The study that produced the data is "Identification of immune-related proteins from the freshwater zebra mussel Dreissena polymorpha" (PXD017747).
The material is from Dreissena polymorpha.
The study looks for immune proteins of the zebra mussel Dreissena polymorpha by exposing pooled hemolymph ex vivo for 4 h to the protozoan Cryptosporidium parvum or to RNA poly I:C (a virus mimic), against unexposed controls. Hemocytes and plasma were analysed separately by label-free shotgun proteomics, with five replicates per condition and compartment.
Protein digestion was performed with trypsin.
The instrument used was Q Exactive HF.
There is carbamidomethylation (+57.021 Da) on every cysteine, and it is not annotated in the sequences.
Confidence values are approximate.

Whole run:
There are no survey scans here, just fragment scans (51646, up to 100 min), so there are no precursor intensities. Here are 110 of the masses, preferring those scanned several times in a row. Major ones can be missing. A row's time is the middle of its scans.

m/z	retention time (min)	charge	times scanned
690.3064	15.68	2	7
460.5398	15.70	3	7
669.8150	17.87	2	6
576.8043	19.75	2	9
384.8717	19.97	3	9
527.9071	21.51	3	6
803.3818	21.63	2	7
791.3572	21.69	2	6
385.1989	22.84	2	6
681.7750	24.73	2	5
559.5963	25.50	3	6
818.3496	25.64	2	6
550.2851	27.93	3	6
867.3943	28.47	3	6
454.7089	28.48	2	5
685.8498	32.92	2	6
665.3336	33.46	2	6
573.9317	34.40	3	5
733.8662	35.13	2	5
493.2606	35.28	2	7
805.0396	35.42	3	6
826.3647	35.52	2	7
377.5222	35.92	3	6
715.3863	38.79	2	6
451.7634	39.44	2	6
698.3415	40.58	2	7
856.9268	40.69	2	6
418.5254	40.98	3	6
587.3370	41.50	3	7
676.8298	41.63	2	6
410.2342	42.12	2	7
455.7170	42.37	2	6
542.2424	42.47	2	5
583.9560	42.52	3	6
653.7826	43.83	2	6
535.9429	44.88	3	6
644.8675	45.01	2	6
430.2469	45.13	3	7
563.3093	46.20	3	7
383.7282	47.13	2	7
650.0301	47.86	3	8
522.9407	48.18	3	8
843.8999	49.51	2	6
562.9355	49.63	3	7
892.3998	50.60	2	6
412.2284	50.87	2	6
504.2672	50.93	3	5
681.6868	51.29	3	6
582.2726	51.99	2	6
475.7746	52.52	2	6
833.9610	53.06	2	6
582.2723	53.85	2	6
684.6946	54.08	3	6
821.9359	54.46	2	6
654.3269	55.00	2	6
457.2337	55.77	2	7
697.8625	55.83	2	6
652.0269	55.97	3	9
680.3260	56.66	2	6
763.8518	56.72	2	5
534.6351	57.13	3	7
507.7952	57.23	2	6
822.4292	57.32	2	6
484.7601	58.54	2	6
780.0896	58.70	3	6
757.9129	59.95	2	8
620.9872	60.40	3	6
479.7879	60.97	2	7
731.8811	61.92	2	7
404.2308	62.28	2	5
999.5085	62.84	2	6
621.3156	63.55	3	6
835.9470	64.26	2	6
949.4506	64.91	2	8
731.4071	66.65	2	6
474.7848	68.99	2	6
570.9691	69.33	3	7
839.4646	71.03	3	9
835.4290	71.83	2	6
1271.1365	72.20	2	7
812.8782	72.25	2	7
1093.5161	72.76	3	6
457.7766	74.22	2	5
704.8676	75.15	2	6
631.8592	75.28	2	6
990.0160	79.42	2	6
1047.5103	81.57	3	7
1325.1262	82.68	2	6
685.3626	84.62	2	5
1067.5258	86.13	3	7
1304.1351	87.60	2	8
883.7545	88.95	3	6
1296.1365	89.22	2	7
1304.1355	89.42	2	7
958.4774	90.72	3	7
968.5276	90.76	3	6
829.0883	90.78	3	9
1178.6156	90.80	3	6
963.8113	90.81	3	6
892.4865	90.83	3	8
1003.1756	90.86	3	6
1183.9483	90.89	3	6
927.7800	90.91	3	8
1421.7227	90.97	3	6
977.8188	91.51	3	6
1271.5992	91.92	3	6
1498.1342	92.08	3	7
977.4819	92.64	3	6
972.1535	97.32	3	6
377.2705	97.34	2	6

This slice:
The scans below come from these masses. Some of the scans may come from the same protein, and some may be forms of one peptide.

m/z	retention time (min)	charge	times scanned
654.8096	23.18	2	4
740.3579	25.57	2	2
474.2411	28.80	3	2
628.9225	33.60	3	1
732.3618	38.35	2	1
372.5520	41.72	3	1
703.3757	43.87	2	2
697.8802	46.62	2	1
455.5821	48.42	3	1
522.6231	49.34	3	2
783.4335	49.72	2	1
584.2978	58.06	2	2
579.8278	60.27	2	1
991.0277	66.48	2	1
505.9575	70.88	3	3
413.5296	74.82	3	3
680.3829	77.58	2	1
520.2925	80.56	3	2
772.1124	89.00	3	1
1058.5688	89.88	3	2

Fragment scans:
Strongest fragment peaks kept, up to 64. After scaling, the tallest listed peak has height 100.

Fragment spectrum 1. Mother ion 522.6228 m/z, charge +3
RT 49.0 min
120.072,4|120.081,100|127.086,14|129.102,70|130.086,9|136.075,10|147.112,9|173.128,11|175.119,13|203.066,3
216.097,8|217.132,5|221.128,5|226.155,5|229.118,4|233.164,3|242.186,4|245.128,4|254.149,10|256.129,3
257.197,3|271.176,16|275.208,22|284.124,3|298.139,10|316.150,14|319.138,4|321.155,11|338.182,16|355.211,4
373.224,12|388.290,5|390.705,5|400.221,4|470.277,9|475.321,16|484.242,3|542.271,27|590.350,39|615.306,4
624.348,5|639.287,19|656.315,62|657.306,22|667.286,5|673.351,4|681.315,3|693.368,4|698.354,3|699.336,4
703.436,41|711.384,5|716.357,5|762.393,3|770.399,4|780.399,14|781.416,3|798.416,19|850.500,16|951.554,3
Peptide call: [Carbamyl]-VKETNTFIDSLKK
Confidence in the match: moderate, 70%
Lower-ranked matches: VK[Carbamyl]ETNTFIDSLKK [very weak, 15%]
From: a variant or close relative of Apple domain-containing protein (DPMN_079642, A0A9D4BQ93)
Annotation for the leading candidate:
120.072,4 <none>|120.081,100 <imm F>|127.086,14 <b2-H2O 2+>|129.102,70 <y1-H2O>|130.086,9 <y1-NH3>|136.075,10 <none>|147.112,9 <y1>|173.128,11 <none>|175.119,13 <none>|203.066,3 <internal DS>
216.097,8 <internal TN>|217.132,5 <none>|221.128,5 <none>|226.155,5 <none>|229.118,4 <internal ID>|233.164,3 <none>|242.186,4 <internal LK>|245.128,4 <none>|254.149,10 <b2-NH3>|256.129,3 <none>
257.197,3 <y2-H2O>|271.176,16 <b2>|275.208,22 <y2>|284.124,3 <none>|298.139,10 <internal IDS-H2O>|316.150,14 <internal IDS>|319.138,4 <none>|321.155,11 <none>|338.182,16 <none>|355.211,4 <none>
373.224,12 <none>|388.290,5 <y3>|390.705,5 <none>|400.221,4 <b3>|470.277,9 <none>|475.321,16 <y4>|484.242,3 <b4-NH3>|542.271,27 <none>|590.350,39 <y5>|615.306,4 <b5>
624.348,5 <none>|639.287,19 <none>|656.315,62 <none>|657.306,22 <none>|667.286,5 <none>|673.351,4 <none>|681.315,3 <none>|693.368,4 <none>|698.354,3 <b6-H2O>|699.336,4 <b6-NH3>
703.436,41 <y6>|711.384,5 <none>|716.357,5 <b6>|762.393,3 <none>|770.399,4 <none>|780.399,14 <none>|781.416,3 <none>|798.416,19 <none>|850.500,16 <y7>|951.554,3 <y8>

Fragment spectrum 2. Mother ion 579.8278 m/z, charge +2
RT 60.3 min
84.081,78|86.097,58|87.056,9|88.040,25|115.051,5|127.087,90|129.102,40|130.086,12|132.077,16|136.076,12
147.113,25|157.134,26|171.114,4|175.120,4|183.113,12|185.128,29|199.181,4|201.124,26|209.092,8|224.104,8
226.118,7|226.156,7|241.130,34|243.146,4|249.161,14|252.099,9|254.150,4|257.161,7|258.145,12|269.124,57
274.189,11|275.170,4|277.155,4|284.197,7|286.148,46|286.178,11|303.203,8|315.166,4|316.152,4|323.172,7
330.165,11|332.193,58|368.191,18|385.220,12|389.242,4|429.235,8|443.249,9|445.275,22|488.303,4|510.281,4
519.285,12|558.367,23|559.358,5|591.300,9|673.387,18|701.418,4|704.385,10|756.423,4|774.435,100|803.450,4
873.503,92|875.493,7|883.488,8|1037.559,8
Peptide call: NK[Carbamyl]VTDLLGQK
Confidence in the match: strong, 90%
From: Apple domain-containing protein (DPMN_079642, A0A9D4BQ93)
Annotation:
84.081,78 <imm K-NH3>|86.097,58 <imm L/I>|87.056,9 <a1>|88.040,25 <imm D>|115.051,5 <none>|127.087,90 <none>|129.102,40 <y1-H2O>|130.086,12 <y1-NH3>|132.077,16 <none>|136.076,12 <none>
147.113,25 <y1>|157.134,26 <none>|171.114,4 <internal LG>|175.120,4 <none>|183.113,12 <internal VT-H2O>|185.128,29 <none>|199.181,4 <none>|201.124,26 <internal VT>|209.092,8 <none>|224.104,8 <none>
226.118,7 <none>|226.156,7 <none>|241.130,34 <none>|243.146,4 <none>|249.161,14 <none>|252.099,9 <none>|254.150,4 <none>|257.161,7 <y2-H2O>|258.145,12 <y2-NH3>|269.124,57 <b2-NH3>
274.189,11 <none>|275.170,4 <y2>|277.155,4 <none>|284.197,7 <internal LLG>|286.148,46 <b2>|286.178,11 <none>|303.203,8 <none>|315.166,4 <y3-NH3>|316.152,4 <internal VTD>|323.172,7 <none>
330.165,11 <internal TDL>|332.193,58 <y3>|368.191,18 <b3-NH3>|385.220,12 <b3>|389.242,4 <none>|429.235,8 <internal VTDL>|443.249,9 <internal TDLL>|445.275,22 <y4>|488.303,4 <none>|510.281,4 <none>
519.285,12 <none>|558.367,23 <none>|559.358,5 <none>|591.300,9 <none>|673.387,18 <y6>|701.418,4 <none>|704.385,10 <none>|756.423,4 <y7-H2O>|774.435,100 <y7>|803.450,4 <none>
873.503,92 <y8>|875.493,7 <none>|883.488,8 <none>|1037.559,8 <none>

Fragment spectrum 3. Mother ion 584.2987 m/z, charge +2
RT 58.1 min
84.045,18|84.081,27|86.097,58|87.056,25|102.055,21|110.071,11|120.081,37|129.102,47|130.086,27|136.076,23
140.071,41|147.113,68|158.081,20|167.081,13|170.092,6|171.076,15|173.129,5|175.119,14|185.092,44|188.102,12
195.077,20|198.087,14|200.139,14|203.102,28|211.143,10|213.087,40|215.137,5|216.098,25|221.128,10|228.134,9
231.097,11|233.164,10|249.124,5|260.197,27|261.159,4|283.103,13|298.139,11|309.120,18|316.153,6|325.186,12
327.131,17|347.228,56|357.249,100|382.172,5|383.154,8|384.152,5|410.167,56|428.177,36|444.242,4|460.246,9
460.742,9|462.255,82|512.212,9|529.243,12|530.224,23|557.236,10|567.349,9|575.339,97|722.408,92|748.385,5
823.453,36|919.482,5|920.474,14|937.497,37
Peptide call: ETNTFIDSLK
Confidence in the match: very strong, 99%
From: Apple domain-containing protein (DPMN_079642, A0A9D4BQ93)
Annotation:
84.045,18 <imm E-H2O>|84.081,27 <imm K-NH3>|86.097,58 <imm L/I>|87.056,25 <imm N>|102.055,21 <a1>|110.071,11 <none>|120.081,37 <imm F>|129.102,47 <y1-H2O>|130.086,27 <y1-NH3>|136.076,23 <none>
140.071,41 <none>|147.113,68 <y1>|158.081,20 <none>|167.081,13 <none>|170.092,6 <none>|171.076,15 <none>|173.129,5 <none>|175.119,14 <none>|185.092,44 <none>|188.102,12 <internal TN-CO>
195.077,20 <none>|198.087,14 <internal TN-H2O>|200.139,14 <none>|203.102,28 <a2>|211.143,10 <none>|213.087,40 <b2-H2O>|215.137,5 <none>|216.098,25 <internal TN>|221.128,10 <internal TF-CO>|228.134,9 <none>
231.097,11 <b2>|233.164,10 <internal FI-CO>|249.124,5 <internal TF>|260.197,27 <y2>|261.159,4 <internal FI>|283.103,13 <none>|298.139,11 <none>|309.120,18 <none>|316.153,6 <none>|325.186,12 <none>
327.131,17 <b3-H2O>|347.228,56 <y3>|357.249,100 <none>|382.172,5 <none>|383.154,8 <none>|384.152,5 <none>|410.167,56 <none>|428.177,36 <b4-H2O>|444.242,4 <y4-H2O>|460.246,9 <y8-H2O 2+>
460.742,9 <y8-NH3 2+>|462.255,82 <y4>|512.212,9 <none>|529.243,12 <none>|530.224,23 <none>|557.236,10 <none>|567.349,9 <none>|575.339,97 <y5>|722.408,92 <y6>|748.385,5 <none>
823.453,36 <y7>|919.482,5 <y8-H2O>|920.474,14 <y8-NH3>|937.497,37 <y8>

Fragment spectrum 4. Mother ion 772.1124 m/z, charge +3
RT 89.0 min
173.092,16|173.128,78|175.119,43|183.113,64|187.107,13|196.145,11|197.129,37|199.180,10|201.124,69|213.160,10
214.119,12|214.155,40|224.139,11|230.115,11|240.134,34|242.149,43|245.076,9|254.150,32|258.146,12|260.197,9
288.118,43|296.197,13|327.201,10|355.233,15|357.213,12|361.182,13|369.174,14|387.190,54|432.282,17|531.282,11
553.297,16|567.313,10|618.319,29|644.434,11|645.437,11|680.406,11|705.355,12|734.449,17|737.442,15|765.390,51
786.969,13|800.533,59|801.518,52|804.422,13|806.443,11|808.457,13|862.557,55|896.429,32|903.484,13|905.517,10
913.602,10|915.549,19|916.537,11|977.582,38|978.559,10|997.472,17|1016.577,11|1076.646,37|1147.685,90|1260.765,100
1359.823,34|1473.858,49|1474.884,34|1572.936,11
Peptide call: QLLTQLEKMDEAIGVIVTAIK with an M+1 precursor
Confidence in the match: strong, 90%
From: Apple domain-containing protein (DPMN_079642, A0A9D4BQ93)
Annotation:
173.092,16 <none>|173.128,78 <none>|175.119,43 <none>|183.113,64 <none>|187.107,13 <none>|196.145,11 <none>|197.129,37 <none>|199.180,10 <none>|201.124,69 <none>|213.160,10 <none>
214.119,12 <none>|214.155,40 <a2>|224.139,11 <b2-H2O>|230.115,11 <none>|240.134,34 <none>|242.149,43 <b2>|245.076,9 <none>|254.150,32 <none>|258.146,12 <none>|260.197,9 <y2>
288.118,43 <none>|296.197,13 <none>|327.201,10 <none>|355.233,15 <b3>|357.213,12 <none>|361.182,13 <none>|369.174,14 <none>|387.190,54 <none>|432.282,17 <y4>|531.282,11 <none>
553.297,16 <none>|567.313,10 <b5-NH3>|618.319,29 <none>|644.434,11 <y6>|645.437,11 <y6 13C>|680.406,11 <none>|705.355,12 <none>|734.449,17 <none>|737.442,15 <none>|765.390,51 <none>
786.969,13 <none>|800.533,59 <y8>|801.518,52 <none>|804.422,13 <none>|806.443,11 <none>|808.457,13 <b7-H2O>|862.557,55 <none>|896.429,32 <none>|903.484,13 <none>|905.517,10 <none>
913.602,10 <y9>|915.549,19 <none>|916.537,11 <none>|977.582,38 <none>|978.559,10 <none>|997.472,17 <none>|1016.577,11 <none>|1076.646,37 <none>|1147.685,90 <none>|1260.765,100 <none>
1359.823,34 <none>|1473.858,49 <none>|1474.884,34 <none>|1572.936,11 <none>

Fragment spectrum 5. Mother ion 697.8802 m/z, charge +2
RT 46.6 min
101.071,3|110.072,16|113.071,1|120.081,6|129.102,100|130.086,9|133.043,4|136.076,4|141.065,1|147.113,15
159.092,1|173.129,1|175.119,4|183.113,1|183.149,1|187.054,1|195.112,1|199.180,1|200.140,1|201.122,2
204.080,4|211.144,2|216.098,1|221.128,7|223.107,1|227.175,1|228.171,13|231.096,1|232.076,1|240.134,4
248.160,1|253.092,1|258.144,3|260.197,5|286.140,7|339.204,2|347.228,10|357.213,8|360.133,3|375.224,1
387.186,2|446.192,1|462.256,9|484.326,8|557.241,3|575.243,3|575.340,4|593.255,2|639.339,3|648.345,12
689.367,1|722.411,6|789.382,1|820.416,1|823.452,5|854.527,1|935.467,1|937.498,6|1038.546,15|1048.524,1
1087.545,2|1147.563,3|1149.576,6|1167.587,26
Against scan 3, the neutral mass is about 227.16 Da heavier. Shared peaks include scan 3's y1, y2, y3, y4, y5, y6, y7 and y8.
Peptide call: VKETNTFIDSLK
Confidence in the match: very strong, 99%
From: a variant or close relative of Apple domain-containing protein (DPMN_079642, A0A9D4BQ93)
Annotation:
101.071,3 <none>|110.072,16 <none>|113.071,1 <none>|120.081,6 <imm F>|129.102,100 <y1-H2O>|130.086,9 <y1-NH3>|133.043,4 <none>|136.076,4 <none>|141.065,1 <none>|147.113,15 <y1>
159.092,1 <none>|173.129,1 <internal SL-CO>|175.119,4 <none>|183.113,1 <internal SL-H2O>|183.149,1 <none>|187.054,1 <none>|195.112,1 <none>|199.180,1 <none>|200.140,1 <none>|201.122,2 <internal SL>
204.080,4 <none>|211.144,2 <b2-NH3>|216.098,1 <internal TN>|221.128,7 <none>|223.107,1 <none>|227.175,1 <none>|228.171,13 <b2>|231.096,1 <internal ET>|232.076,1 <none>|240.134,4 <internal KE-H2O>
248.160,1 <none>|253.092,1 <none>|258.144,3 <internal KE>|260.197,5 <y2>|286.140,7 <none>|339.204,2 <b3-H2O>|347.228,10 <y3>|357.213,8 <b3>|360.133,3 <none>|375.224,1 <none>
387.186,2 <none>|446.192,1 <none>|462.256,9 <y4>|484.326,8 <none>|557.241,3 <none>|575.243,3 <none>|575.340,4 <y5>|593.255,2 <none>|639.339,3 <y11-H2O 2+>|648.345,12 <y11 2+>
689.367,1 <prec-NH3 2+>|722.411,6 <y6>|789.382,1 <none>|820.416,1 <b7>|823.452,5 <y7>|854.527,1 <none>|935.467,1 <none>|937.498,6 <y8>|1038.546,15 <y9>|1048.524,1 <b9>
1087.545,2 <none>|1147.563,3 <none>|1149.576,6 <y10-H2O>|1167.587,26 <y10>

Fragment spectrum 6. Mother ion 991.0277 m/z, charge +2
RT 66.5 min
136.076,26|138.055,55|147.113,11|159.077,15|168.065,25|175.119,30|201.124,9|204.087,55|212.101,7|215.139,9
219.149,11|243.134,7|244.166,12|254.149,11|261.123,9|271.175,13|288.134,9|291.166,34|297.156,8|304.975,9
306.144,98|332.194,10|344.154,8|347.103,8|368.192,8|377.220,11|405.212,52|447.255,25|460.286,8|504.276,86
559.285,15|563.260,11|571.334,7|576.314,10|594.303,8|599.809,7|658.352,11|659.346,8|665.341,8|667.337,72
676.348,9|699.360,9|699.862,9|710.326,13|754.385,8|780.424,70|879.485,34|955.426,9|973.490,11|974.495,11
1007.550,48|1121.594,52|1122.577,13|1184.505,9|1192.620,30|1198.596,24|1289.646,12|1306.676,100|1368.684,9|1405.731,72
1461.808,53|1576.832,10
Peptide call: SAFVK[Carbamyl]VNANGAVLYGGVGSK
Confidence in the match: strong, 90%
From: Apple domain-containing protein (DPMN_079642, A0A9D4BQ93)
Annotation:
136.076,26 <imm Y>|138.055,55 <none>|147.113,11 <y1>|159.077,15 <b2>|168.065,25 <none>|175.119,30 <none>|201.124,9 <none>|204.087,55 <none>|212.101,7 <none>|215.139,9 <none>
219.149,11 <none>|243.134,7 <none>|244.166,12 <none>|254.149,11 <none>|261.123,9 <none>|271.175,13 <internal VK[Carbamyl]>|288.134,9 <b3-H2O>|291.166,34 <y3>|297.156,8 <none>|304.975,9 <none>
306.144,98 <b3>|332.194,10 <none>|344.154,8 <none>|347.103,8 <none>|368.192,8 <none>|377.220,11 <a4>|405.212,52 <b4>|447.255,25 <y5>|460.286,8 <none>|504.276,86 <y6>
559.285,15 <b5-NH3>|563.260,11 <none>|571.334,7 <none>|576.314,10 <b5>|594.303,8 <none>|599.809,7 <none>|658.352,11 <b6-NH3>|659.346,8 <none>|665.341,8 <none>|667.337,72 <y7>
676.348,9 <none>|699.360,9 <none>|699.862,9 <none>|710.326,13 <none>|754.385,8 <none>|780.424,70 <y8>|879.485,34 <y9>|955.426,9 <none>|973.490,11 <none>|974.495,11 <b9>
1007.550,48 <y11>|1121.594,52 <y12>|1122.577,13 <none>|1184.505,9 <none>|1192.620,30 <y13>|1198.596,24 <none>|1289.646,12 <y14-NH3>|1306.676,100 <y14>|1368.684,9 <none>|1405.731,72 <y15>
1461.808,53 <none>|1576.832,10 <y16>

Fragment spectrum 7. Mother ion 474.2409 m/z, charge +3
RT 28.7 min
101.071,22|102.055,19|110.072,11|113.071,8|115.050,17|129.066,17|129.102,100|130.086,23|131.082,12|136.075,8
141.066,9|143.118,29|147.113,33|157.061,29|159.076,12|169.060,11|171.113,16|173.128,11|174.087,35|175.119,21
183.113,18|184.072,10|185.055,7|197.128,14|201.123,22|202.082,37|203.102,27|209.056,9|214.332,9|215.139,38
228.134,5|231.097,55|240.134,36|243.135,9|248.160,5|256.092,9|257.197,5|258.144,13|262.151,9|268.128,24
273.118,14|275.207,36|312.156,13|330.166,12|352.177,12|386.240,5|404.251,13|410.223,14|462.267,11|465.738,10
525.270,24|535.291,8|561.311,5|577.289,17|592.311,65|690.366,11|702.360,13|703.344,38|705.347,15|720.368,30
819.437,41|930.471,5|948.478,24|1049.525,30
Peptide call: NSAVTEVQGMEKK
Confidence in the match: very strong, 99%
From: Apple domain-containing protein (DPMN_079642, A0A9D4BQ93)
Annotation:
101.071,22 <imm Q>|102.055,19 <imm E>|110.072,11 <none>|113.071,8 <none>|115.050,17 <none>|129.066,17 <none>|129.102,100 <y1-H2O>|130.086,23 <y1-NH3>|131.082,12 <internal SA-CO>|136.075,8 <none>
141.066,9 <internal SA-H2O>|143.118,29 <internal AV-CO>|147.113,33 <y1>|157.061,29 <none>|159.076,12 <internal SA>|169.060,11 <none>|171.113,16 <internal AV>|173.128,11 <internal VT-CO>|174.087,35 <a2>|175.119,21 <none>
183.113,18 <internal VT-H2O>|184.072,10 <b2-H2O>|185.055,7 <b2-NH3>|197.128,14 <none>|201.123,22 <internal VT>|202.082,37 <b2>|203.102,27 <internal TE-CO>|209.056,9 <none>|214.332,9 <none>|215.139,38 <none>
228.134,5 <internal VQ>|231.097,55 <internal TE>|240.134,36 <internal EK-H2O>|243.135,9 <none>|248.160,5 <none>|256.092,9 <b3-NH3>|257.197,5 <y2-H2O>|258.144,13 <internal EK>|262.151,9 <none>|268.128,24 <none>
273.118,14 <b3>|275.207,36 <y2>|312.156,13 <internal VTE-H2O>|330.166,12 <internal VTE>|352.177,12 <y6-NH3 2+>|386.240,5 <y3-H2O>|404.251,13 <y3>|410.223,14 <y7 2+>|462.267,11 <none>|465.738,10 <y8-H2O 2+>
525.270,24 <y9 2+>|535.291,8 <y4>|561.311,5 <none>|577.289,17 <none>|592.311,65 <y5>|690.366,11 <none>|702.360,13 <y6-H2O>|703.344,38 <y6-NH3>|705.347,15 <none>|720.368,30 <y6>
819.437,41 <y7>|930.471,5 <y8-H2O>|948.478,24 <y8>|1049.525,30 <y9>

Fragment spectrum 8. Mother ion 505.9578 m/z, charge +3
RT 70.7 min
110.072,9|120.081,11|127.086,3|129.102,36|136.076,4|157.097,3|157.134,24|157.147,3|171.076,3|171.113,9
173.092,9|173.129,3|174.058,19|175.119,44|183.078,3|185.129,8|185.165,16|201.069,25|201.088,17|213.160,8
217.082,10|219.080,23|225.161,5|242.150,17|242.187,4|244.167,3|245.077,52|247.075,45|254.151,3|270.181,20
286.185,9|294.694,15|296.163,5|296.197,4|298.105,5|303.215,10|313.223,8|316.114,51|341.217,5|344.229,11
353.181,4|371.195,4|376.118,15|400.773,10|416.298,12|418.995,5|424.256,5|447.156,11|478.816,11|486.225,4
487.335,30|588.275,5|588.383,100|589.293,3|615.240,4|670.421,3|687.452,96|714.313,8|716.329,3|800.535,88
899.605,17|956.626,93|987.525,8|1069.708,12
Peptide call: MDEAIGVIVTAIKR
Confidence in the match: very strong, 99%
From: Apple domain-containing protein (DPMN_079642, A0A9D4BQ93)
Annotation:
110.072,9 <none>|120.081,11 <none>|127.086,3 <none>|129.102,36 <internal GV-CO>|136.076,4 <none>|157.097,3 <internal GV>|157.134,24 <internal AI-CO>|157.147,3 <none>|171.076,3 <none>|171.113,9 <internal IG>
173.092,9 <internal TA>|173.129,3 <none>|174.058,19 <none>|175.119,44 <y1>|183.078,3 <internal EA-H2O>|185.129,8 <internal AI>|185.165,16 <internal VI-CO>|201.069,25 <none>|201.088,17 <internal EA>|213.160,8 <internal VI>
217.082,10 <internal DE-CO>|219.080,23 <a2>|225.161,5 <none>|242.150,17 <internal AIG>|242.187,4 <internal IK>|244.167,3 <none>|245.077,52 <internal DE>|247.075,45 <b2>|254.151,3 <none>|270.181,20 <internal IGV>
286.185,9 <y2-NH3>|294.694,15 <y5 2+>|296.163,5 <none>|296.197,4 <none>|298.105,5 <internal DEA-H2O>|303.215,10 <y2>|313.223,8 <internal AIK>|316.114,51 <internal DEA>|341.217,5 <internal AIGV>|344.229,11 <y6 2+>
353.181,4 <none>|371.195,4 <internal EAIG>|376.118,15 <b3>|400.773,10 <y7 2+>|416.298,12 <y3>|418.995,5 <none>|424.256,5 <none>|447.156,11 <b4>|478.816,11 <y9 2+>|486.225,4 <none>
487.335,30 <y4>|588.275,5 <none>|588.383,100 <y5>|589.293,3 <none>|615.240,4 <none>|670.421,3 <y6-NH3>|687.452,96 <y6>|714.313,8 <none>|716.329,3 <b7>|800.535,88 <y7>
899.605,17 <y8>|956.626,93 <y9>|987.525,8 <none>|1069.708,12 <y10>

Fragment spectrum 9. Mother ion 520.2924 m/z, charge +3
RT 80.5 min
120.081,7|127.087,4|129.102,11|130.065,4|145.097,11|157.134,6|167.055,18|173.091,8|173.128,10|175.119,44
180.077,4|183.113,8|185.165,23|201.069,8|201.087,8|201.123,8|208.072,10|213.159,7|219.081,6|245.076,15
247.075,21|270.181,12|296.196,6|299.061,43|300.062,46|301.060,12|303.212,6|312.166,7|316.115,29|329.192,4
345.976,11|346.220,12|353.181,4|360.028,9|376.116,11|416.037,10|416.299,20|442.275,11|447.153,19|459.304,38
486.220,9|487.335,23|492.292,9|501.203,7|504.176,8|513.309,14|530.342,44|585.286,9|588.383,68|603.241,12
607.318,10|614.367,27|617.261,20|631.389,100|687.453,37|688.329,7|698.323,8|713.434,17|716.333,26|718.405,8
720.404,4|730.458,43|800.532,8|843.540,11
Relative to scan 8, this peptide measures about 43.00 Da heavier. Shared peaks include that scan's b2, b3, b4, b7 and y1. Moved by the same mass: scan 8's y2 to 346.220, y3 to 459.304, y4 to 530.342, y5 to 631.389, y6 to 730.458.
Peptide call: MDEAIGVIVTAIK[Carbamyl]R
Confidence in the match: strong, 90%
From: Apple domain-containing protein (DPMN_079642, A0A9D4BQ93)
Annotation:
120.081,7 <none>|127.087,4 <none>|129.102,11 <none>|130.065,4 <none>|145.097,11 <internal TA-CO>|157.134,6 <none>|167.055,18 <none>|173.091,8 <internal TA>|173.128,10 <internal VT-CO>|175.119,44 <y1>
180.077,4 <none>|183.113,8 <internal VT-H2O>|185.165,23 <internal VI-CO>|201.069,8 <none>|201.087,8 <internal EA>|201.123,8 <internal VT>|208.072,10 <none>|213.159,7 <internal VI>|219.081,6 <a2>|245.076,15 <internal DE>
247.075,21 <b2>|270.181,12 <internal IGV>|296.196,6 <none>|299.061,43 <none>|300.062,46 <none>|301.060,12 <none>|303.212,6 <none>|312.166,7 <none>|316.115,29 <internal DEA>|329.192,4 <y2-NH3>
345.976,11 <none>|346.220,12 <y2>|353.181,4 <none>|360.028,9 <none>|376.116,11 <b3>|416.037,10 <none>|416.299,20 <none>|442.275,11 <y3-NH3>|447.153,19 <b4>|459.304,38 <y3>
486.220,9 <none>|487.335,23 <none>|492.292,9 <none>|501.203,7 <none>|504.176,8 <none>|513.309,14 <none>|530.342,44 <y4>|585.286,9 <none>|588.383,68 <none>|603.241,12 <none>
607.318,10 <none>|614.367,27 <y5-NH3>|617.261,20 <b6>|631.389,100 <y5>|687.453,37 <none>|688.329,7 <none>|698.323,8 <b7-H2O>|713.434,17 <y6-NH3>|716.333,26 <b7>|718.405,8 <none>
720.404,4 <none>|730.458,43 <y6>|800.532,8 <none>|843.540,11 <y7>

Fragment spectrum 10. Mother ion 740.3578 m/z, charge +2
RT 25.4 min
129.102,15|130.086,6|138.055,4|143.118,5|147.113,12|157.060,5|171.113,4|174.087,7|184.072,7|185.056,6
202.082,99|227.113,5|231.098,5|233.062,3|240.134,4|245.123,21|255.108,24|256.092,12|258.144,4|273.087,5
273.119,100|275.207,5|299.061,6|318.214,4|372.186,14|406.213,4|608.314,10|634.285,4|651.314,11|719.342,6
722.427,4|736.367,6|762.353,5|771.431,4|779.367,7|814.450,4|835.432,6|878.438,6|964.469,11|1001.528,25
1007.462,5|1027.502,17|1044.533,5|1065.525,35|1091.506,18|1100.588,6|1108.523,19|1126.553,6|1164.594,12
Compared with scan 7, the neutral mass is about 59.00 Da heavier. Shared peaks include that scan's b2, b3 and y1. Moved by the same mass: scan 7's y5 to 651.314, y6 to 779.367, y7 to 878.438, y9 to 1108.523.
Peptide call: NSAVTEVQGM[Oxidation]EK[Carbamyl]K
Confidence in the match: moderate, 70%
From: Apple domain-containing protein (DPMN_079642, A0A9D4BQ93), if the peptide is right
Annotation:
129.102,15 <y1-H2O>|130.086,6 <y1-NH3>|138.055,4 <none>|143.118,5 <internal AV-CO>|147.113,12 <y1>|157.060,5 <none>|171.113,4 <internal AV>|174.087,7 <a2>|184.072,7 <b2-H2O>|185.056,6 <b2-NH3>
202.082,99 <b2>|227.113,5 <none>|231.098,5 <internal TE>|233.062,3 <none>|240.134,4 <internal SAV-H2O>|245.123,21 <a3>|255.108,24 <b3-H2O>|256.092,12 <b3-NH3>|258.144,4 <internal SAV>|273.087,5 <none>
273.119,100 <b3>|275.207,5 <none>|299.061,6 <none>|318.214,4 <y2>|372.186,14 <b4>|406.213,4 <none>|608.314,10 <none>|634.285,4 <y5-NH3>|651.314,11 <y5>|719.342,6 <none>
722.427,4 <none>|736.367,6 <none>|762.353,5 <y6-NH3>|771.431,4 <none>|779.367,7 <y6>|814.450,4 <none>|835.432,6 <none>|878.438,6 <y7>|964.469,11 <none>|1001.528,25 <none>
1007.462,5 <none>|1027.502,17 <none>|1044.533,5 <y9-CH4SO>|1065.525,35 <none>|1091.506,18 <y9-NH3>|1100.588,6 <none>|1108.523,19 <y9>|1126.553,6 <none>|1164.594,12 <none>

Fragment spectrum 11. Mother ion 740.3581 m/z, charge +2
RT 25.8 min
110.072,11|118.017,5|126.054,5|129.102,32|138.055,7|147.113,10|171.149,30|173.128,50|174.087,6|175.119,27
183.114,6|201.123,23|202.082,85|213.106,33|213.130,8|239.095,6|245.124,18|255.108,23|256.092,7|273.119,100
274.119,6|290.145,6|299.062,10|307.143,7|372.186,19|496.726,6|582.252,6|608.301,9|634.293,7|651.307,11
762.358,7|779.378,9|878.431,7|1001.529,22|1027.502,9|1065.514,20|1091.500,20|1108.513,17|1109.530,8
Against scan 7, this peptide measures about 59.00 Da heavier. The peaks in common include scan 7's b2, b3 and y1. Moved by the same mass: that scan's y5 to 651.307, y6 to 779.378, y7 to 878.431, y9 to 1108.513.
Peptide call: NSAVTEVQGM[Oxidation]EK[Carbamyl]K
Confidence in the match: strong, 85%
From: Apple domain-containing protein (DPMN_079642, A0A9D4BQ93)
Annotation:
110.072,11 <none>|118.017,5 <none>|126.054,5 <none>|129.102,32 <y1-H2O>|138.055,7 <none>|147.113,10 <y1>|171.149,30 <none>|173.128,50 <internal VT-CO>|174.087,6 <a2>|175.119,27 <none>
183.114,6 <internal VT-H2O>|201.123,23 <internal VT>|202.082,85 <b2>|213.106,33 <none>|213.130,8 <none>|239.095,6 <none>|245.124,18 <a3>|255.108,23 <b3-H2O>|256.092,7 <b3-NH3>|273.119,100 <b3>
274.119,6 <none>|290.145,6 <none>|299.062,10 <none>|307.143,7 <none>|372.186,19 <b4>|496.726,6 <none>|582.252,6 <none>|608.301,9 <none>|634.293,7 <y5-NH3>|651.307,11 <y5>
762.358,7 <y6-NH3>|779.378,9 <y6>|878.431,7 <y7>|1001.529,22 <none>|1027.502,9 <none>|1065.514,20 <none>|1091.500,20 <y9-NH3>|1108.513,17 <y9>|1109.530,8 <none>

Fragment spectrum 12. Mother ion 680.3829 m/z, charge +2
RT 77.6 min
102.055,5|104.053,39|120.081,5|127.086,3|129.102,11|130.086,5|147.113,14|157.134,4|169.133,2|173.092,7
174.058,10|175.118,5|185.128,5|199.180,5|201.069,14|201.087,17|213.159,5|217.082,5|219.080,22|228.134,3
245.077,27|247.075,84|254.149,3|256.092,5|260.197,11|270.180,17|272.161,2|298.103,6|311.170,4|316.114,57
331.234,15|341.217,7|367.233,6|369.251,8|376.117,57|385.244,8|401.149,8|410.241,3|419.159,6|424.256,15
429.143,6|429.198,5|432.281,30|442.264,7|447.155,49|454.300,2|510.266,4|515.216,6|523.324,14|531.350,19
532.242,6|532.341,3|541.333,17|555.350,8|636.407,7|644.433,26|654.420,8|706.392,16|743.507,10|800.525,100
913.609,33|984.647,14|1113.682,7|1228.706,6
Compared with scan 8, the neutral mass is about 156.10 Da lighter. Shared peaks include that scan's b2, b3 and b4. Moved by the same mass: scan 8's y2 to 147.113 (y1 here), y3 to 260.197 (y2 here), y4 to 331.234 (y3 here), y5 to 432.281 (y4 here), y6 to 531.350 (y5 here).
Peptide call: MDEAIGVIVTAIK
Confidence in the match: very strong, 99%
From: Apple domain-containing protein (DPMN_079642, A0A9D4BQ93)
Annotation:
102.055,5 <imm E>|104.053,39 <imm M>|120.081,5 <none>|127.086,3 <none>|129.102,11 <y1-H2O>|130.086,5 <y1-NH3>|147.113,14 <y1>|157.134,4 <internal AI-CO>|169.133,2 <none>|173.092,7 <internal TA>
174.058,10 <none>|175.118,5 <none>|185.128,5 <internal AI>|199.180,5 <none>|201.069,14 <none>|201.087,17 <internal EA>|213.159,5 <internal VI>|217.082,5 <internal DE-CO>|219.080,22 <a2>|228.134,3 <none>
245.077,27 <internal DE>|247.075,84 <b2>|254.149,3 <internal VTA-H2O>|256.092,5 <none>|260.197,11 <y2>|270.180,17 <internal IGV>|272.161,2 <internal VTA>|298.103,6 <internal DEA-H2O>|311.170,4 <none>|316.114,57 <internal DEA>
331.234,15 <y3>|341.217,7 <internal AIGV>|367.233,6 <none>|369.251,8 <internal GVIV>|376.117,57 <b3>|385.244,8 <internal IVTA>|401.149,8 <none>|410.241,3 <none>|419.159,6 <a4>|424.256,15 <none>
429.143,6 <b4-H2O>|429.198,5 <internal DEAI>|432.281,30 <y4>|442.264,7 <none>|447.155,49 <b4>|454.300,2 <none>|510.266,4 <none>|515.216,6 <none>|523.324,14 <none>|531.350,19 <y5>
532.242,6 <none>|532.341,3 <none>|541.333,17 <none>|555.350,8 <none>|636.407,7 <none>|644.433,26 <y6>|654.420,8 <none>|706.392,16 <none>|743.507,10 <y7>|800.525,100 <y8>
913.609,33 <y9>|984.647,14 <y10>|1113.682,7 <y11>|1228.706,6 <y12>

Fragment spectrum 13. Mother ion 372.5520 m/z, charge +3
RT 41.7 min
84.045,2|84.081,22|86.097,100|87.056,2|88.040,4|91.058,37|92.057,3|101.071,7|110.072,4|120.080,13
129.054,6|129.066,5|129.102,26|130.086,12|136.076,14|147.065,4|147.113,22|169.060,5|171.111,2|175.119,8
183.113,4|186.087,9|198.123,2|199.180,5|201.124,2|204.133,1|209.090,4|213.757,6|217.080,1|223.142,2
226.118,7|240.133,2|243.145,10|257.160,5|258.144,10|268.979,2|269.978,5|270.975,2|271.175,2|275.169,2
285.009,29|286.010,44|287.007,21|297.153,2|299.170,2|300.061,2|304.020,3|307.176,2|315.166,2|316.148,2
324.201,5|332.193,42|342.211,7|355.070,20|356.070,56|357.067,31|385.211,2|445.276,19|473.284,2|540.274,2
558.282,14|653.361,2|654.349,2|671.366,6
Against scan 2, the neutral mass is about 43.01 Da lighter. Recurring here: scan 2's y1, y2, y3 and y4. Moved by the same mass: that scan's b2 to 243.145, b3 to 342.211.
Peptide call: NKVTDLLGQK
Confidence in the match: very strong, 99%
From: Apple domain-containing protein (DPMN_079642, A0A9D4BQ93)
Annotation:
84.045,2 <imm Q-NH3>|84.081,22 <imm K-NH3>|86.097,100 <imm L/I>|87.056,2 <a1>|88.040,4 <imm D>|91.058,37 <none>|92.057,3 <none>|101.071,7 <imm Q>|110.072,4 <none>|120.080,13 <none>
129.054,6 <none>|129.066,5 <none>|129.102,26 <y1-H2O>|130.086,12 <y1-NH3>|136.076,14 <none>|147.065,4 <none>|147.113,22 <y1>|169.060,5 <none>|171.111,2 <none>|175.119,8 <none>
183.113,4 <none>|186.087,9 <none>|198.123,2 <none>|199.180,5 <none>|201.124,2 <none>|204.133,1 <none>|209.090,4 <none>|213.757,6 <none>|217.080,1 <none>|223.142,2 <y4 2+>
226.118,7 <b2-NH3>|240.133,2 <none>|243.145,10 <b2>|257.160,5 <y2-H2O>|258.144,10 <y2-NH3>|268.979,2 <none>|269.978,5 <none>|270.975,2 <none>|271.175,2 <y5-NH3 2+>|275.169,2 <y2>
285.009,29 <none>|286.010,44 <none>|287.007,21 <none>|297.153,2 <none>|299.170,2 <internal LGQ>|300.061,2 <none>|304.020,3 <none>|307.176,2 <none>|315.166,2 <y3-NH3>|316.148,2 <internal VTD>
324.201,5 <b3-H2O>|332.193,42 <y3>|342.211,7 <b3>|355.070,20 <none>|356.070,56 <none>|357.067,31 <none>|385.211,2 <none>|445.276,19 <y4>|473.284,2 <none>|540.274,2 <b5-H2O>
558.282,14 <b5>|653.361,2 <b6-H2O>|654.349,2 <b6-NH3>|671.366,6 <b6>

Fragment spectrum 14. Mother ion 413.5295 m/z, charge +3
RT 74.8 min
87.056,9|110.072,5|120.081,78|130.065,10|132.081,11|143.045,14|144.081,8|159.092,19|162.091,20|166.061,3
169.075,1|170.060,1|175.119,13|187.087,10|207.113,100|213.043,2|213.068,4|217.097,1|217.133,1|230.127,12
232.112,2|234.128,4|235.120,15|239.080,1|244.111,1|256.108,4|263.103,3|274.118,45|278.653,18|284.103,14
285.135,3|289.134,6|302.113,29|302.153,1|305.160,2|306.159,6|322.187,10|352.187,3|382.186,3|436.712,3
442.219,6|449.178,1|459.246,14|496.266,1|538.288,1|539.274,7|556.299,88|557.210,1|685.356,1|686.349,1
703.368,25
Peptide call: SFDWFPHFR
Confidence in the match: very strong, 99%
From: Apple domain-containing protein (DPMN_079642, A0A9D4BQ93)
Annotation:
87.056,9 <none>|110.072,5 <imm H>|120.081,78 <imm F>|130.065,10 <none>|132.081,11 <none>|143.045,14 <none>|144.081,8 <none>|159.092,19 <imm W>|162.091,20 <none>|166.061,3 <none>
169.075,1 <none>|170.060,1 <none>|175.119,13 <y1>|187.087,10 <none>|207.113,100 <a2>|213.043,2 <none>|213.068,4 <none>|217.097,1 <b2-H2O>|217.133,1 <none>|230.127,12 <y3 2+>
232.112,2 <none>|234.128,4 <none>|235.120,15 <internal PH>|239.080,1 <none>|244.111,1 <none>|256.108,4 <none>|263.103,3 <internal FD>|274.118,45 <internal DW-CO>|278.653,18 <y4 2+>|284.103,14 <none>
285.135,3 <internal HF>|289.134,6 <none>|302.113,29 <internal DW>|302.153,1 <none>|305.160,2 <y2-NH3>|306.159,6 <none>|322.187,10 <y2>|352.187,3 <y5 2+>|382.186,3 <internal FPH>|436.712,3 <y6-NH3 2+>
442.219,6 <y3-NH3>|449.178,1 <none>|459.246,14 <y3>|496.266,1 <none>|538.288,1 <y4-H2O>|539.274,7 <y4-NH3>|556.299,88 <y4>|557.210,1 <none>|685.356,1 <none>|686.349,1 <none>
703.368,25 <y5>

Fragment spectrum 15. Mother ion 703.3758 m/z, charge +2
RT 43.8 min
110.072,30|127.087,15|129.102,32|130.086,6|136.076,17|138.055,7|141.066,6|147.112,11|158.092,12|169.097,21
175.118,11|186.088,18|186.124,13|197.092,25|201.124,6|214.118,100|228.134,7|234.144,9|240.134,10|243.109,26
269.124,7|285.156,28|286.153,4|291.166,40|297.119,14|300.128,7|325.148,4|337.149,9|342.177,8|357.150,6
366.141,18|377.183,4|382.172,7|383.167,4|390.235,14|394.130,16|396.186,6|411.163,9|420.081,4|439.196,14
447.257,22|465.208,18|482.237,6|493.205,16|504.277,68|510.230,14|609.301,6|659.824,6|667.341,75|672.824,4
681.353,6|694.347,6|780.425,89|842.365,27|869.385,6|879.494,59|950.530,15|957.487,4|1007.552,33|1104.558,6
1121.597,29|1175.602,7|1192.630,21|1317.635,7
Against scan 6, this peptide measures about 575.30 Da lighter. Recurring here: scan 6's y5, y6, y7, y8, y9, y11, y12 and y13.
Peptide call: VNANGAVLYGGVGSK
Confidence in the match: very strong, 99%
From: Apple domain-containing protein (DPMN_079642, A0A9D4BQ93)
Annotation:
110.072,30 <none>|127.087,15 <none>|129.102,32 <y1-H2O>|130.086,6 <y1-NH3>|136.076,17 <imm Y>|138.055,7 <none>|141.066,6 <none>|147.112,11 <y1>|158.092,12 <internal NA-CO>|169.097,21 <none>
175.118,11 <none>|186.088,18 <internal NA>|186.124,13 <a2>|197.092,25 <b2-NH3>|201.124,6 <none>|214.118,100 <b2>|228.134,7 <internal GAV>|234.144,9 <y2>|240.134,10 <none>|243.109,26 <internal ANG>
269.124,7 <none>|285.156,28 <b3>|286.153,4 <none>|291.166,40 <y3>|297.119,14 <none>|300.128,7 <internal NAN>|325.148,4 <none>|337.149,9 <none>|342.177,8 <internal NGAV>|357.150,6 <internal NANG>
366.141,18 <none>|377.183,4 <internal YGGV>|382.172,7 <b4-NH3>|383.167,4 <none>|390.235,14 <y4>|394.130,16 <none>|396.186,6 <none>|411.163,9 <none>|420.081,4 <none>|439.196,14 <b5-NH3>
447.257,22 <y5>|465.208,18 <none>|482.237,6 <none>|493.205,16 <none>|504.277,68 <y6>|510.230,14 <b6-NH3>|609.301,6 <b7-NH3>|659.824,6 <none>|667.341,75 <y7>|672.824,4 <none>
681.353,6 <none>|694.347,6 <none>|780.425,89 <y8>|842.365,27 <none>|869.385,6 <none>|879.494,59 <y9>|950.530,15 <y10>|957.487,4 <none>|1007.552,33 <y11>|1104.558,6 <y12-NH3>
1121.597,29 <y12>|1175.602,7 <y13-NH3>|1192.630,21 <y13>|1317.635,7 <none>

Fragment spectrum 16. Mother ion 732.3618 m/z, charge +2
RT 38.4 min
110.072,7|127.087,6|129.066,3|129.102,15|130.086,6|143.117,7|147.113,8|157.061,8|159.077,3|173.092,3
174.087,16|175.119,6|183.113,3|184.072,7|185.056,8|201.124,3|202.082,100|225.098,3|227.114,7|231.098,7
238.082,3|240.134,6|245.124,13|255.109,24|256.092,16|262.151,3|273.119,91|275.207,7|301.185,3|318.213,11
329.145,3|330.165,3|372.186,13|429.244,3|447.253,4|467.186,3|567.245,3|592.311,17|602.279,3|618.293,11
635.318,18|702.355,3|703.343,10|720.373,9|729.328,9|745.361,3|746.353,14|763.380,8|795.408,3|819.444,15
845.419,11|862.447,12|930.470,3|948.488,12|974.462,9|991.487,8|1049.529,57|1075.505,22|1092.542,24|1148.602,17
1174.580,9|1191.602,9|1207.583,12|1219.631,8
Against scan 11, this peptide measures about 15.99 Da lighter. The peaks in common include scan 11's b2, b3, b4 and y1. Moved by the same mass: that scan's y5 to 635.318, y6 to 763.380, y7 to 862.447, y9 to 1092.542.
Peptide call: NSAVTEVQGMEK[Carbamyl]K
Confidence in the match: strong, 90%
From: Apple domain-containing protein (DPMN_079642, A0A9D4BQ93)
Annotation:
110.072,7 <none>|127.087,6 <none>|129.066,3 <none>|129.102,15 <y1-H2O>|130.086,6 <y1-NH3>|143.117,7 <none>|147.113,8 <y1>|157.061,8 <none>|159.077,3 <internal SA>|173.092,3 <none>
174.087,16 <a2>|175.119,6 <none>|183.113,3 <internal VT-H2O>|184.072,7 <b2-H2O>|185.056,8 <b2-NH3>|201.124,3 <internal VT>|202.082,100 <b2>|225.098,3 <none>|227.114,7 <none>|231.098,7 <internal TE>
238.082,3 <none>|240.134,6 <none>|245.124,13 <a3>|255.109,24 <b3-H2O>|256.092,16 <b3-NH3>|262.151,3 <none>|273.119,91 <b3>|275.207,7 <none>|301.185,3 <y2-NH3>|318.213,11 <y2>
329.145,3 <none>|330.165,3 <internal VTE>|372.186,13 <b4>|429.244,3 <y3-H2O>|447.253,4 <y3>|467.186,3 <none>|567.245,3 <none>|592.311,17 <none>|602.279,3 <b6>|618.293,11 <y5-NH3>
635.318,18 <y5>|702.355,3 <none>|703.343,10 <none>|720.373,9 <none>|729.328,9 <none>|745.361,3 <y6-H2O>|746.353,14 <y6-NH3>|763.380,8 <y6>|795.408,3 <none>|819.444,15 <none>
845.419,11 <y7-NH3>|862.447,12 <y7>|930.470,3 <none>|948.488,12 <none>|974.462,9 <y8-NH3>|991.487,8 <y8>|1049.529,57 <none>|1075.505,22 <y9-NH3>|1092.542,24 <y9>|1148.602,17 <none>
1174.580,9 <y10-NH3>|1191.602,9 <y10>|1207.583,12 <none>|1219.631,8 <none>

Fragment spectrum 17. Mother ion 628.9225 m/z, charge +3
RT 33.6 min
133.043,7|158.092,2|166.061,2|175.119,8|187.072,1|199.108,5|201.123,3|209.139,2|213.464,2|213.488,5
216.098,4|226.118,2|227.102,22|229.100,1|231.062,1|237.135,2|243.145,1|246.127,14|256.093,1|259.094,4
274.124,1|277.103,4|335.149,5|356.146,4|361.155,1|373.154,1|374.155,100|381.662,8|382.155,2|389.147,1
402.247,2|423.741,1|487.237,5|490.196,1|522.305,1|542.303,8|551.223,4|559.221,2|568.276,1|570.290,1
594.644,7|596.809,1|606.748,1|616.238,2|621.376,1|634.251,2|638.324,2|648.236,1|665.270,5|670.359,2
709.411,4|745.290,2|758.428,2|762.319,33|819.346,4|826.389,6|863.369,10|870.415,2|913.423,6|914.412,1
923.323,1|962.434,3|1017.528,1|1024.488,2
Peptide call: CIDTSGECVTPNSECR
Confidence in the match: very strong, 99%
From: Apple domain-containing protein (DPMN_079642, A0A9D4BQ93)
Annotation:
133.043,7 <a1>|158.092,2 <y1-NH3>|166.061,2 <none>|175.119,8 <y1>|187.072,1 <none>|199.108,5 <none>|201.123,3 <none>|209.139,2 <none>|213.464,2 <none>|213.488,5 <none>
216.098,4 <none>|226.118,2 <none>|227.102,22 <none>|229.100,1 <none>|231.062,1 <none>|237.135,2 <none>|243.145,1 <none>|246.127,14 <a2>|256.093,1 <none>|259.094,4 <none>
274.124,1 <b2>|277.103,4 <none>|335.149,5 <y2>|356.146,4 <none>|361.155,1 <a3>|373.154,1 <y6-NH3 2+>|374.155,100 <none>|381.662,8 <y6 2+>|382.155,2 <none>|389.147,1 <b3>
402.247,2 <none>|423.741,1 <none>|487.237,5 <none>|490.196,1 <b4>|522.305,1 <none>|542.303,8 <none>|551.223,4 <y4>|559.221,2 <b5-H2O>|568.276,1 <none>|570.290,1 <none>
594.644,7 <none>|596.809,1 <none>|606.748,1 <none>|616.238,2 <b6-H2O>|621.376,1 <none>|634.251,2 <b6>|638.324,2 <none>|648.236,1 <y5-NH3>|665.270,5 <y5>|670.359,2 <none>
709.411,4 <none>|745.290,2 <b7-H2O>|758.428,2 <none>|762.319,33 <y6>|819.346,4 <none>|826.389,6 <none>|863.369,10 <y7>|870.415,2 <none>|913.423,6 <none>|914.412,1 <none>
923.323,1 <b8>|962.434,3 <y8>|1017.528,1 <none>|1024.488,2 <none>

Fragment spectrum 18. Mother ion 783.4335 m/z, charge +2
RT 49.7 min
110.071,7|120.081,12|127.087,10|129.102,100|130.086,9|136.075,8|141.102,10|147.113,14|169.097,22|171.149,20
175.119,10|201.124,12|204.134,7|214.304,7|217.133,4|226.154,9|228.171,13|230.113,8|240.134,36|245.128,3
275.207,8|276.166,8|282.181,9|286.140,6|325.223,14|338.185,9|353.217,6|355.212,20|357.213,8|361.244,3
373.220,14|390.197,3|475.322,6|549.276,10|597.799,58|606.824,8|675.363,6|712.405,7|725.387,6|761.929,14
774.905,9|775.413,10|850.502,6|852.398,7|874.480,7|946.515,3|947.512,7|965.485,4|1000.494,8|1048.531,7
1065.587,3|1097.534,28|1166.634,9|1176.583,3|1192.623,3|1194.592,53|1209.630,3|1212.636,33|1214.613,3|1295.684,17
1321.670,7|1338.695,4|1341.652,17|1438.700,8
Peptide call: no confident match

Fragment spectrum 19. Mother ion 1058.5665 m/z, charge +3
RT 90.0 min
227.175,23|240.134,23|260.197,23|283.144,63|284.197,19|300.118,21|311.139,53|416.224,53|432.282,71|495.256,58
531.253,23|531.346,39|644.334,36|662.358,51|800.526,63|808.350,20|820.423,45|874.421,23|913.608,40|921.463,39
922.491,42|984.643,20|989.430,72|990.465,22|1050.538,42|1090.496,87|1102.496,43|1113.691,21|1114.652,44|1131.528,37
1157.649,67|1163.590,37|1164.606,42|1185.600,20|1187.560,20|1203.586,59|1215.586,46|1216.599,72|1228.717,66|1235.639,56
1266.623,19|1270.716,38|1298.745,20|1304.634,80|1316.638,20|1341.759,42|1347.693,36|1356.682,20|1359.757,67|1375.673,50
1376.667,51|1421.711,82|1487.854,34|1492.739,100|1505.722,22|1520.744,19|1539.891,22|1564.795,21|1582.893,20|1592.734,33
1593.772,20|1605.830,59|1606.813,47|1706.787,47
Compared with scan 12, this peptide measures about 1813.93 Da heavier. Recurring here: scan 12's y2, y4, y5, y8, y9, y10, y11 and y12.
Peptide call: STEADDNKQLLTQLEKMDEAIGVIVTAIK
Confidence in the match: strong, 90%
From: Apple domain-containing protein (DPMN_079642, A0A9D4BQ93)
Annotation:
227.175,23 <none>|240.134,23 <none>|260.197,23 <y2>|283.144,63 <none>|284.197,19 <none>|300.118,21 <b3-H2O>|311.139,53 <none>|416.224,53 <none>|432.282,71 <y4>|495.256,58 <none>
531.253,23 <none>|531.346,39 <y5>|644.334,36 <none>|662.358,51 <none>|800.526,63 <y8>|808.350,20 <none>|820.423,45 <none>|874.421,23 <none>|913.608,40 <y9>|921.463,39 <none>
922.491,42 <none>|984.643,20 <y10>|989.430,72 <b9>|990.465,22 <none>|1050.538,42 <none>|1090.496,87 <none>|1102.496,43 <b10>|1113.691,21 <y11>|1114.652,44 <none>|1131.528,37 <none>
1157.649,67 <none>|1163.590,37 <none>|1164.606,42 <none>|1185.600,20 <none>|1187.560,20 <b21 2+>|1203.586,59 <none>|1215.586,46 <b11>|1216.599,72 <none>|1228.717,66 <y12>|1235.639,56 <none>
1266.623,19 <none>|1270.716,38 <none>|1298.745,20 <none>|1304.634,80 <none>|1316.638,20 <b12>|1341.759,42 <y13-H2O>|1347.693,36 <none>|1356.682,20 <none>|1359.757,67 <y13>|1375.673,50 <none>
1376.667,51 <none>|1421.711,82 <none>|1487.854,34 <y14>|1492.739,100 <none>|1505.722,22 <none>|1520.744,19 <none>|1539.891,22 <none>|1564.795,21 <none>|1582.893,20 <none>|1592.734,33 <none>
1593.772,20 <none>|1605.830,59 <none>|1606.813,47 <none>|1706.787,47 <none>

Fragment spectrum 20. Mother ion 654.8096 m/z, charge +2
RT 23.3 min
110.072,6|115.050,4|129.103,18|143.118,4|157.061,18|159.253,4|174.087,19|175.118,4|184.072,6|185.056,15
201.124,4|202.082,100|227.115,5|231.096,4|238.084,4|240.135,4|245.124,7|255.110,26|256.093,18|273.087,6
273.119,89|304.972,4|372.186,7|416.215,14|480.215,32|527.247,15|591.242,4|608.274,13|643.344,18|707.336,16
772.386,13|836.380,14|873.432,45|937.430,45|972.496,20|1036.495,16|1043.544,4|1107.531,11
Compared with scan 7, the neutral mass is about 112.10 Da lighter. Shared peaks include that scan's b2 and b3. Moved by the same mass: that scan's y5 to 480.215 (y4 here), y6 to 608.274 (y5 here), y7 to 707.336 (y6 here), y8 to 836.380 (y7 here), y9 to 937.430 (y8 here).
Peptide call: NSAVTEVQGM[Oxidation]EK
Confidence in the match: very strong, 99%
From: Apple domain-containing protein (DPMN_079642, A0A9D4BQ93)
Annotation:
110.072,6 <none>|115.050,4 <none>|129.103,18 <y1-H2O>|143.118,4 <none>|157.061,18 <none>|159.253,4 <none>|174.087,19 <a2>|175.118,4 <none>|184.072,6 <b2-H2O>|185.056,15 <b2-NH3>
201.124,4 <internal VT>|202.082,100 <b2>|227.115,5 <none>|231.096,4 <internal TE>|238.084,4 <none>|240.135,4 <none>|245.124,7 <a3>|255.110,26 <b3-H2O>|256.093,18 <b3-NH3>|273.087,6 <none>
273.119,89 <b3>|304.972,4 <none>|372.186,7 <b4>|416.215,14 <y4-CH4SO>|480.215,32 <y4>|527.247,15 <none>|591.242,4 <y5-NH3>|608.274,13 <y5>|643.344,18 <y6-CH4SO>|707.336,16 <y6>
772.386,13 <y7-CH4SO>|836.380,14 <y7>|873.432,45 <y8-CH4SO>|937.430,45 <y8>|972.496,20 <y9-CH4SO>|1036.495,16 <y9>|1043.544,4 <none>|1107.531,11 <y10>

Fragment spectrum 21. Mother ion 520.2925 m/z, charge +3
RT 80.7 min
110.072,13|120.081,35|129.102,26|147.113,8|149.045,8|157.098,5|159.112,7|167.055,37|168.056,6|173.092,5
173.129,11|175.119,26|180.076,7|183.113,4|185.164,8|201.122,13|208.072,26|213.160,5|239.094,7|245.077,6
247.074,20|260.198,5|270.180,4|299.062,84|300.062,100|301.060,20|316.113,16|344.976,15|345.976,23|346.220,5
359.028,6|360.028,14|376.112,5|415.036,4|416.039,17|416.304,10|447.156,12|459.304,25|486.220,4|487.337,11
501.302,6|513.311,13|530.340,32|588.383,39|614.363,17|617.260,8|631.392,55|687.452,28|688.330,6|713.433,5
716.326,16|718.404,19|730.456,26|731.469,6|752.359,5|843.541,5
The same precursor as scan 9 and at about the same time. Shared peaks include that scan's b7, y1, y2, y3, y4, y5, y6 and y7.
Peptide call: MDEAIGVIVTAIK[Carbamyl]R
Confidence in the match: strong, 90%
From: Apple domain-containing protein (DPMN_079642, A0A9D4BQ93)
Annotation:
110.072,13 <none>|120.081,35 <none>|129.102,26 <none>|147.113,8 <none>|149.045,8 <none>|157.098,5 <none>|159.112,7 <none>|167.055,37 <none>|168.056,6 <none>|173.092,5 <none>
173.129,11 <none>|175.119,26 <y1>|180.076,7 <none>|183.113,4 <none>|185.164,8 <none>|201.122,13 <none>|208.072,26 <none>|213.160,5 <none>|239.094,7 <none>|245.077,6 <none>
247.074,20 <b2>|260.198,5 <none>|270.180,4 <internal IGV>|299.062,84 <none>|300.062,100 <none>|301.060,20 <none>|316.113,16 <internal DEA>|344.976,15 <none>|345.976,23 <none>|346.220,5 <y2>
359.028,6 <none>|360.028,14 <none>|376.112,5 <none>|415.036,4 <none>|416.039,17 <none>|416.304,10 <none>|447.156,12 <b4>|459.304,25 <y3>|486.220,4 <none>|487.337,11 <none>
501.302,6 <none>|513.311,13 <y4-NH3>|530.340,32 <y4>|588.383,39 <none>|614.363,17 <y5-NH3>|617.260,8 <b6>|631.392,55 <y5>|687.452,28 <none>|688.330,6 <a7>|713.433,5 <y6-NH3>
716.326,16 <b7>|718.404,19 <none>|730.456,26 <y6>|731.469,6 <none>|752.359,5 <none>|843.541,5 <y7>

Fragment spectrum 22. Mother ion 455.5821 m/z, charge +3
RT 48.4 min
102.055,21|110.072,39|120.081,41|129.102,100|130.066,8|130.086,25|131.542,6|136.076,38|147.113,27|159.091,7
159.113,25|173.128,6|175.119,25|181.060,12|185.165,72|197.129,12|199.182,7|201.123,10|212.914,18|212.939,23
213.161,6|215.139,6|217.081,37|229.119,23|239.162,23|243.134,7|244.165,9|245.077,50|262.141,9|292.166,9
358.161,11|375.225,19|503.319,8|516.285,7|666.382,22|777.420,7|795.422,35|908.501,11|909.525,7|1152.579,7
Peptide call: VLDEIEYKIDK
Confidence in the match: very strong, 99%
From: Apple domain-containing protein (DPMN_079642, A0A9D4BQ93)
Annotation:
102.055,21 <imm E>|110.072,39 <none>|120.081,41 <none>|129.102,100 <y1-H2O>|130.066,8 <none>|130.086,25 <y1-NH3>|131.542,6 <none>|136.076,38 <imm Y>|147.113,27 <y1>|159.091,7 <none>
159.113,25 <none>|173.128,6 <none>|175.119,25 <none>|181.060,12 <none>|185.165,72 <a2>|197.129,12 <none>|199.182,7 <none>|201.123,10 <none>|212.914,18 <none>|212.939,23 <none>
213.161,6 <b2>|215.139,6 <none>|217.081,37 <none>|229.119,23 <none>|239.162,23 <none>|243.134,7 <none>|244.165,9 <none>|245.077,50 <none>|262.141,9 <y2>|292.166,9 <none>
358.161,11 <internal LDE>|375.225,19 <y3>|503.319,8 <y4>|516.285,7 <none>|666.382,22 <y5>|777.420,7 <y6-H2O>|795.422,35 <y6>|908.501,11 <y7>|909.525,7 <none>|1152.579,7 <y9>

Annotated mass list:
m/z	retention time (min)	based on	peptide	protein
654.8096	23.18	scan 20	NSAVTEVQGM[Oxidation]EK	Apple domain-containing protein (A0A9D4BQ93)
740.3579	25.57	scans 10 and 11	NSAVTEVQGM[Oxidation]EK[Carbamyl]K	Apple domain-containing protein (A0A9D4BQ93)
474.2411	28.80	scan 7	NSAVTEVQGMEKK	Apple domain-containing protein (A0A9D4BQ93)
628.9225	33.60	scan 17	CIDTSGECVTPNSECR	Apple domain-containing protein (A0A9D4BQ93)
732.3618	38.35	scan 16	NSAVTEVQGMEK[Carbamyl]K	Apple domain-containing protein (A0A9D4BQ93)
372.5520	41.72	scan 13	NKVTDLLGQK	Apple domain-containing protein (A0A9D4BQ93)
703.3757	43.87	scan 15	VNANGAVLYGGVGSK	Apple domain-containing protein (A0A9D4BQ93)
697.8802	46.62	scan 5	VKETNTFIDSLK	a variant or close relative of Apple domain-containing protein (A0A9D4BQ93)
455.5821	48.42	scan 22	VLDEIEYKIDK	Apple domain-containing protein (A0A9D4BQ93)
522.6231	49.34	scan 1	[Carbamyl]-VKETNTFIDSLKK (site uncertain)	a variant or close relative of Apple domain-containing protein (A0A9D4BQ93)
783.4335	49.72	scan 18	unlabelled	-
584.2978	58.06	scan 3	ETNTFIDSLK	Apple domain-containing protein (A0A9D4BQ93)
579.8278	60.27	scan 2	NK[Carbamyl]VTDLLGQK	Apple domain-containing protein (A0A9D4BQ93)
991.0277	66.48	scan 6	SAFVK[Carbamyl]VNANGAVLYGGVGSK	Apple domain-containing protein (A0A9D4BQ93)
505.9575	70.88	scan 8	MDEAIGVIVTAIKR	Apple domain-containing protein (A0A9D4BQ93)
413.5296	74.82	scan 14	SFDWFPHFR	Apple domain-containing protein (A0A9D4BQ93)
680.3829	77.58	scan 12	MDEAIGVIVTAIK	Apple domain-containing protein (A0A9D4BQ93)
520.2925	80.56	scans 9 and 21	MDEAIGVIVTAIK[Carbamyl]R	Apple domain-containing protein (A0A9D4BQ93)
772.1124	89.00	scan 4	QLLTQLEKMDEAIGVIVTAIK with an M+1 precursor	Apple domain-containing protein (A0A9D4BQ93)
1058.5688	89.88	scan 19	STEADDNKQLLTQLEKMDEAIGVIVTAIK	Apple domain-containing protein (A0A9D4BQ93)

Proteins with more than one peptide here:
- Scans 1, 2, 3, 4, 5, 6, 7, 8, 9, 11, 12, 13, 14, 15, 16, 17, 19, 20, 21 and 22: 15 peptides of Apple domain-containing protein (DPMN_079642, A0A9D4BQ93) or of its close relatives. Scan 10 may belong here too.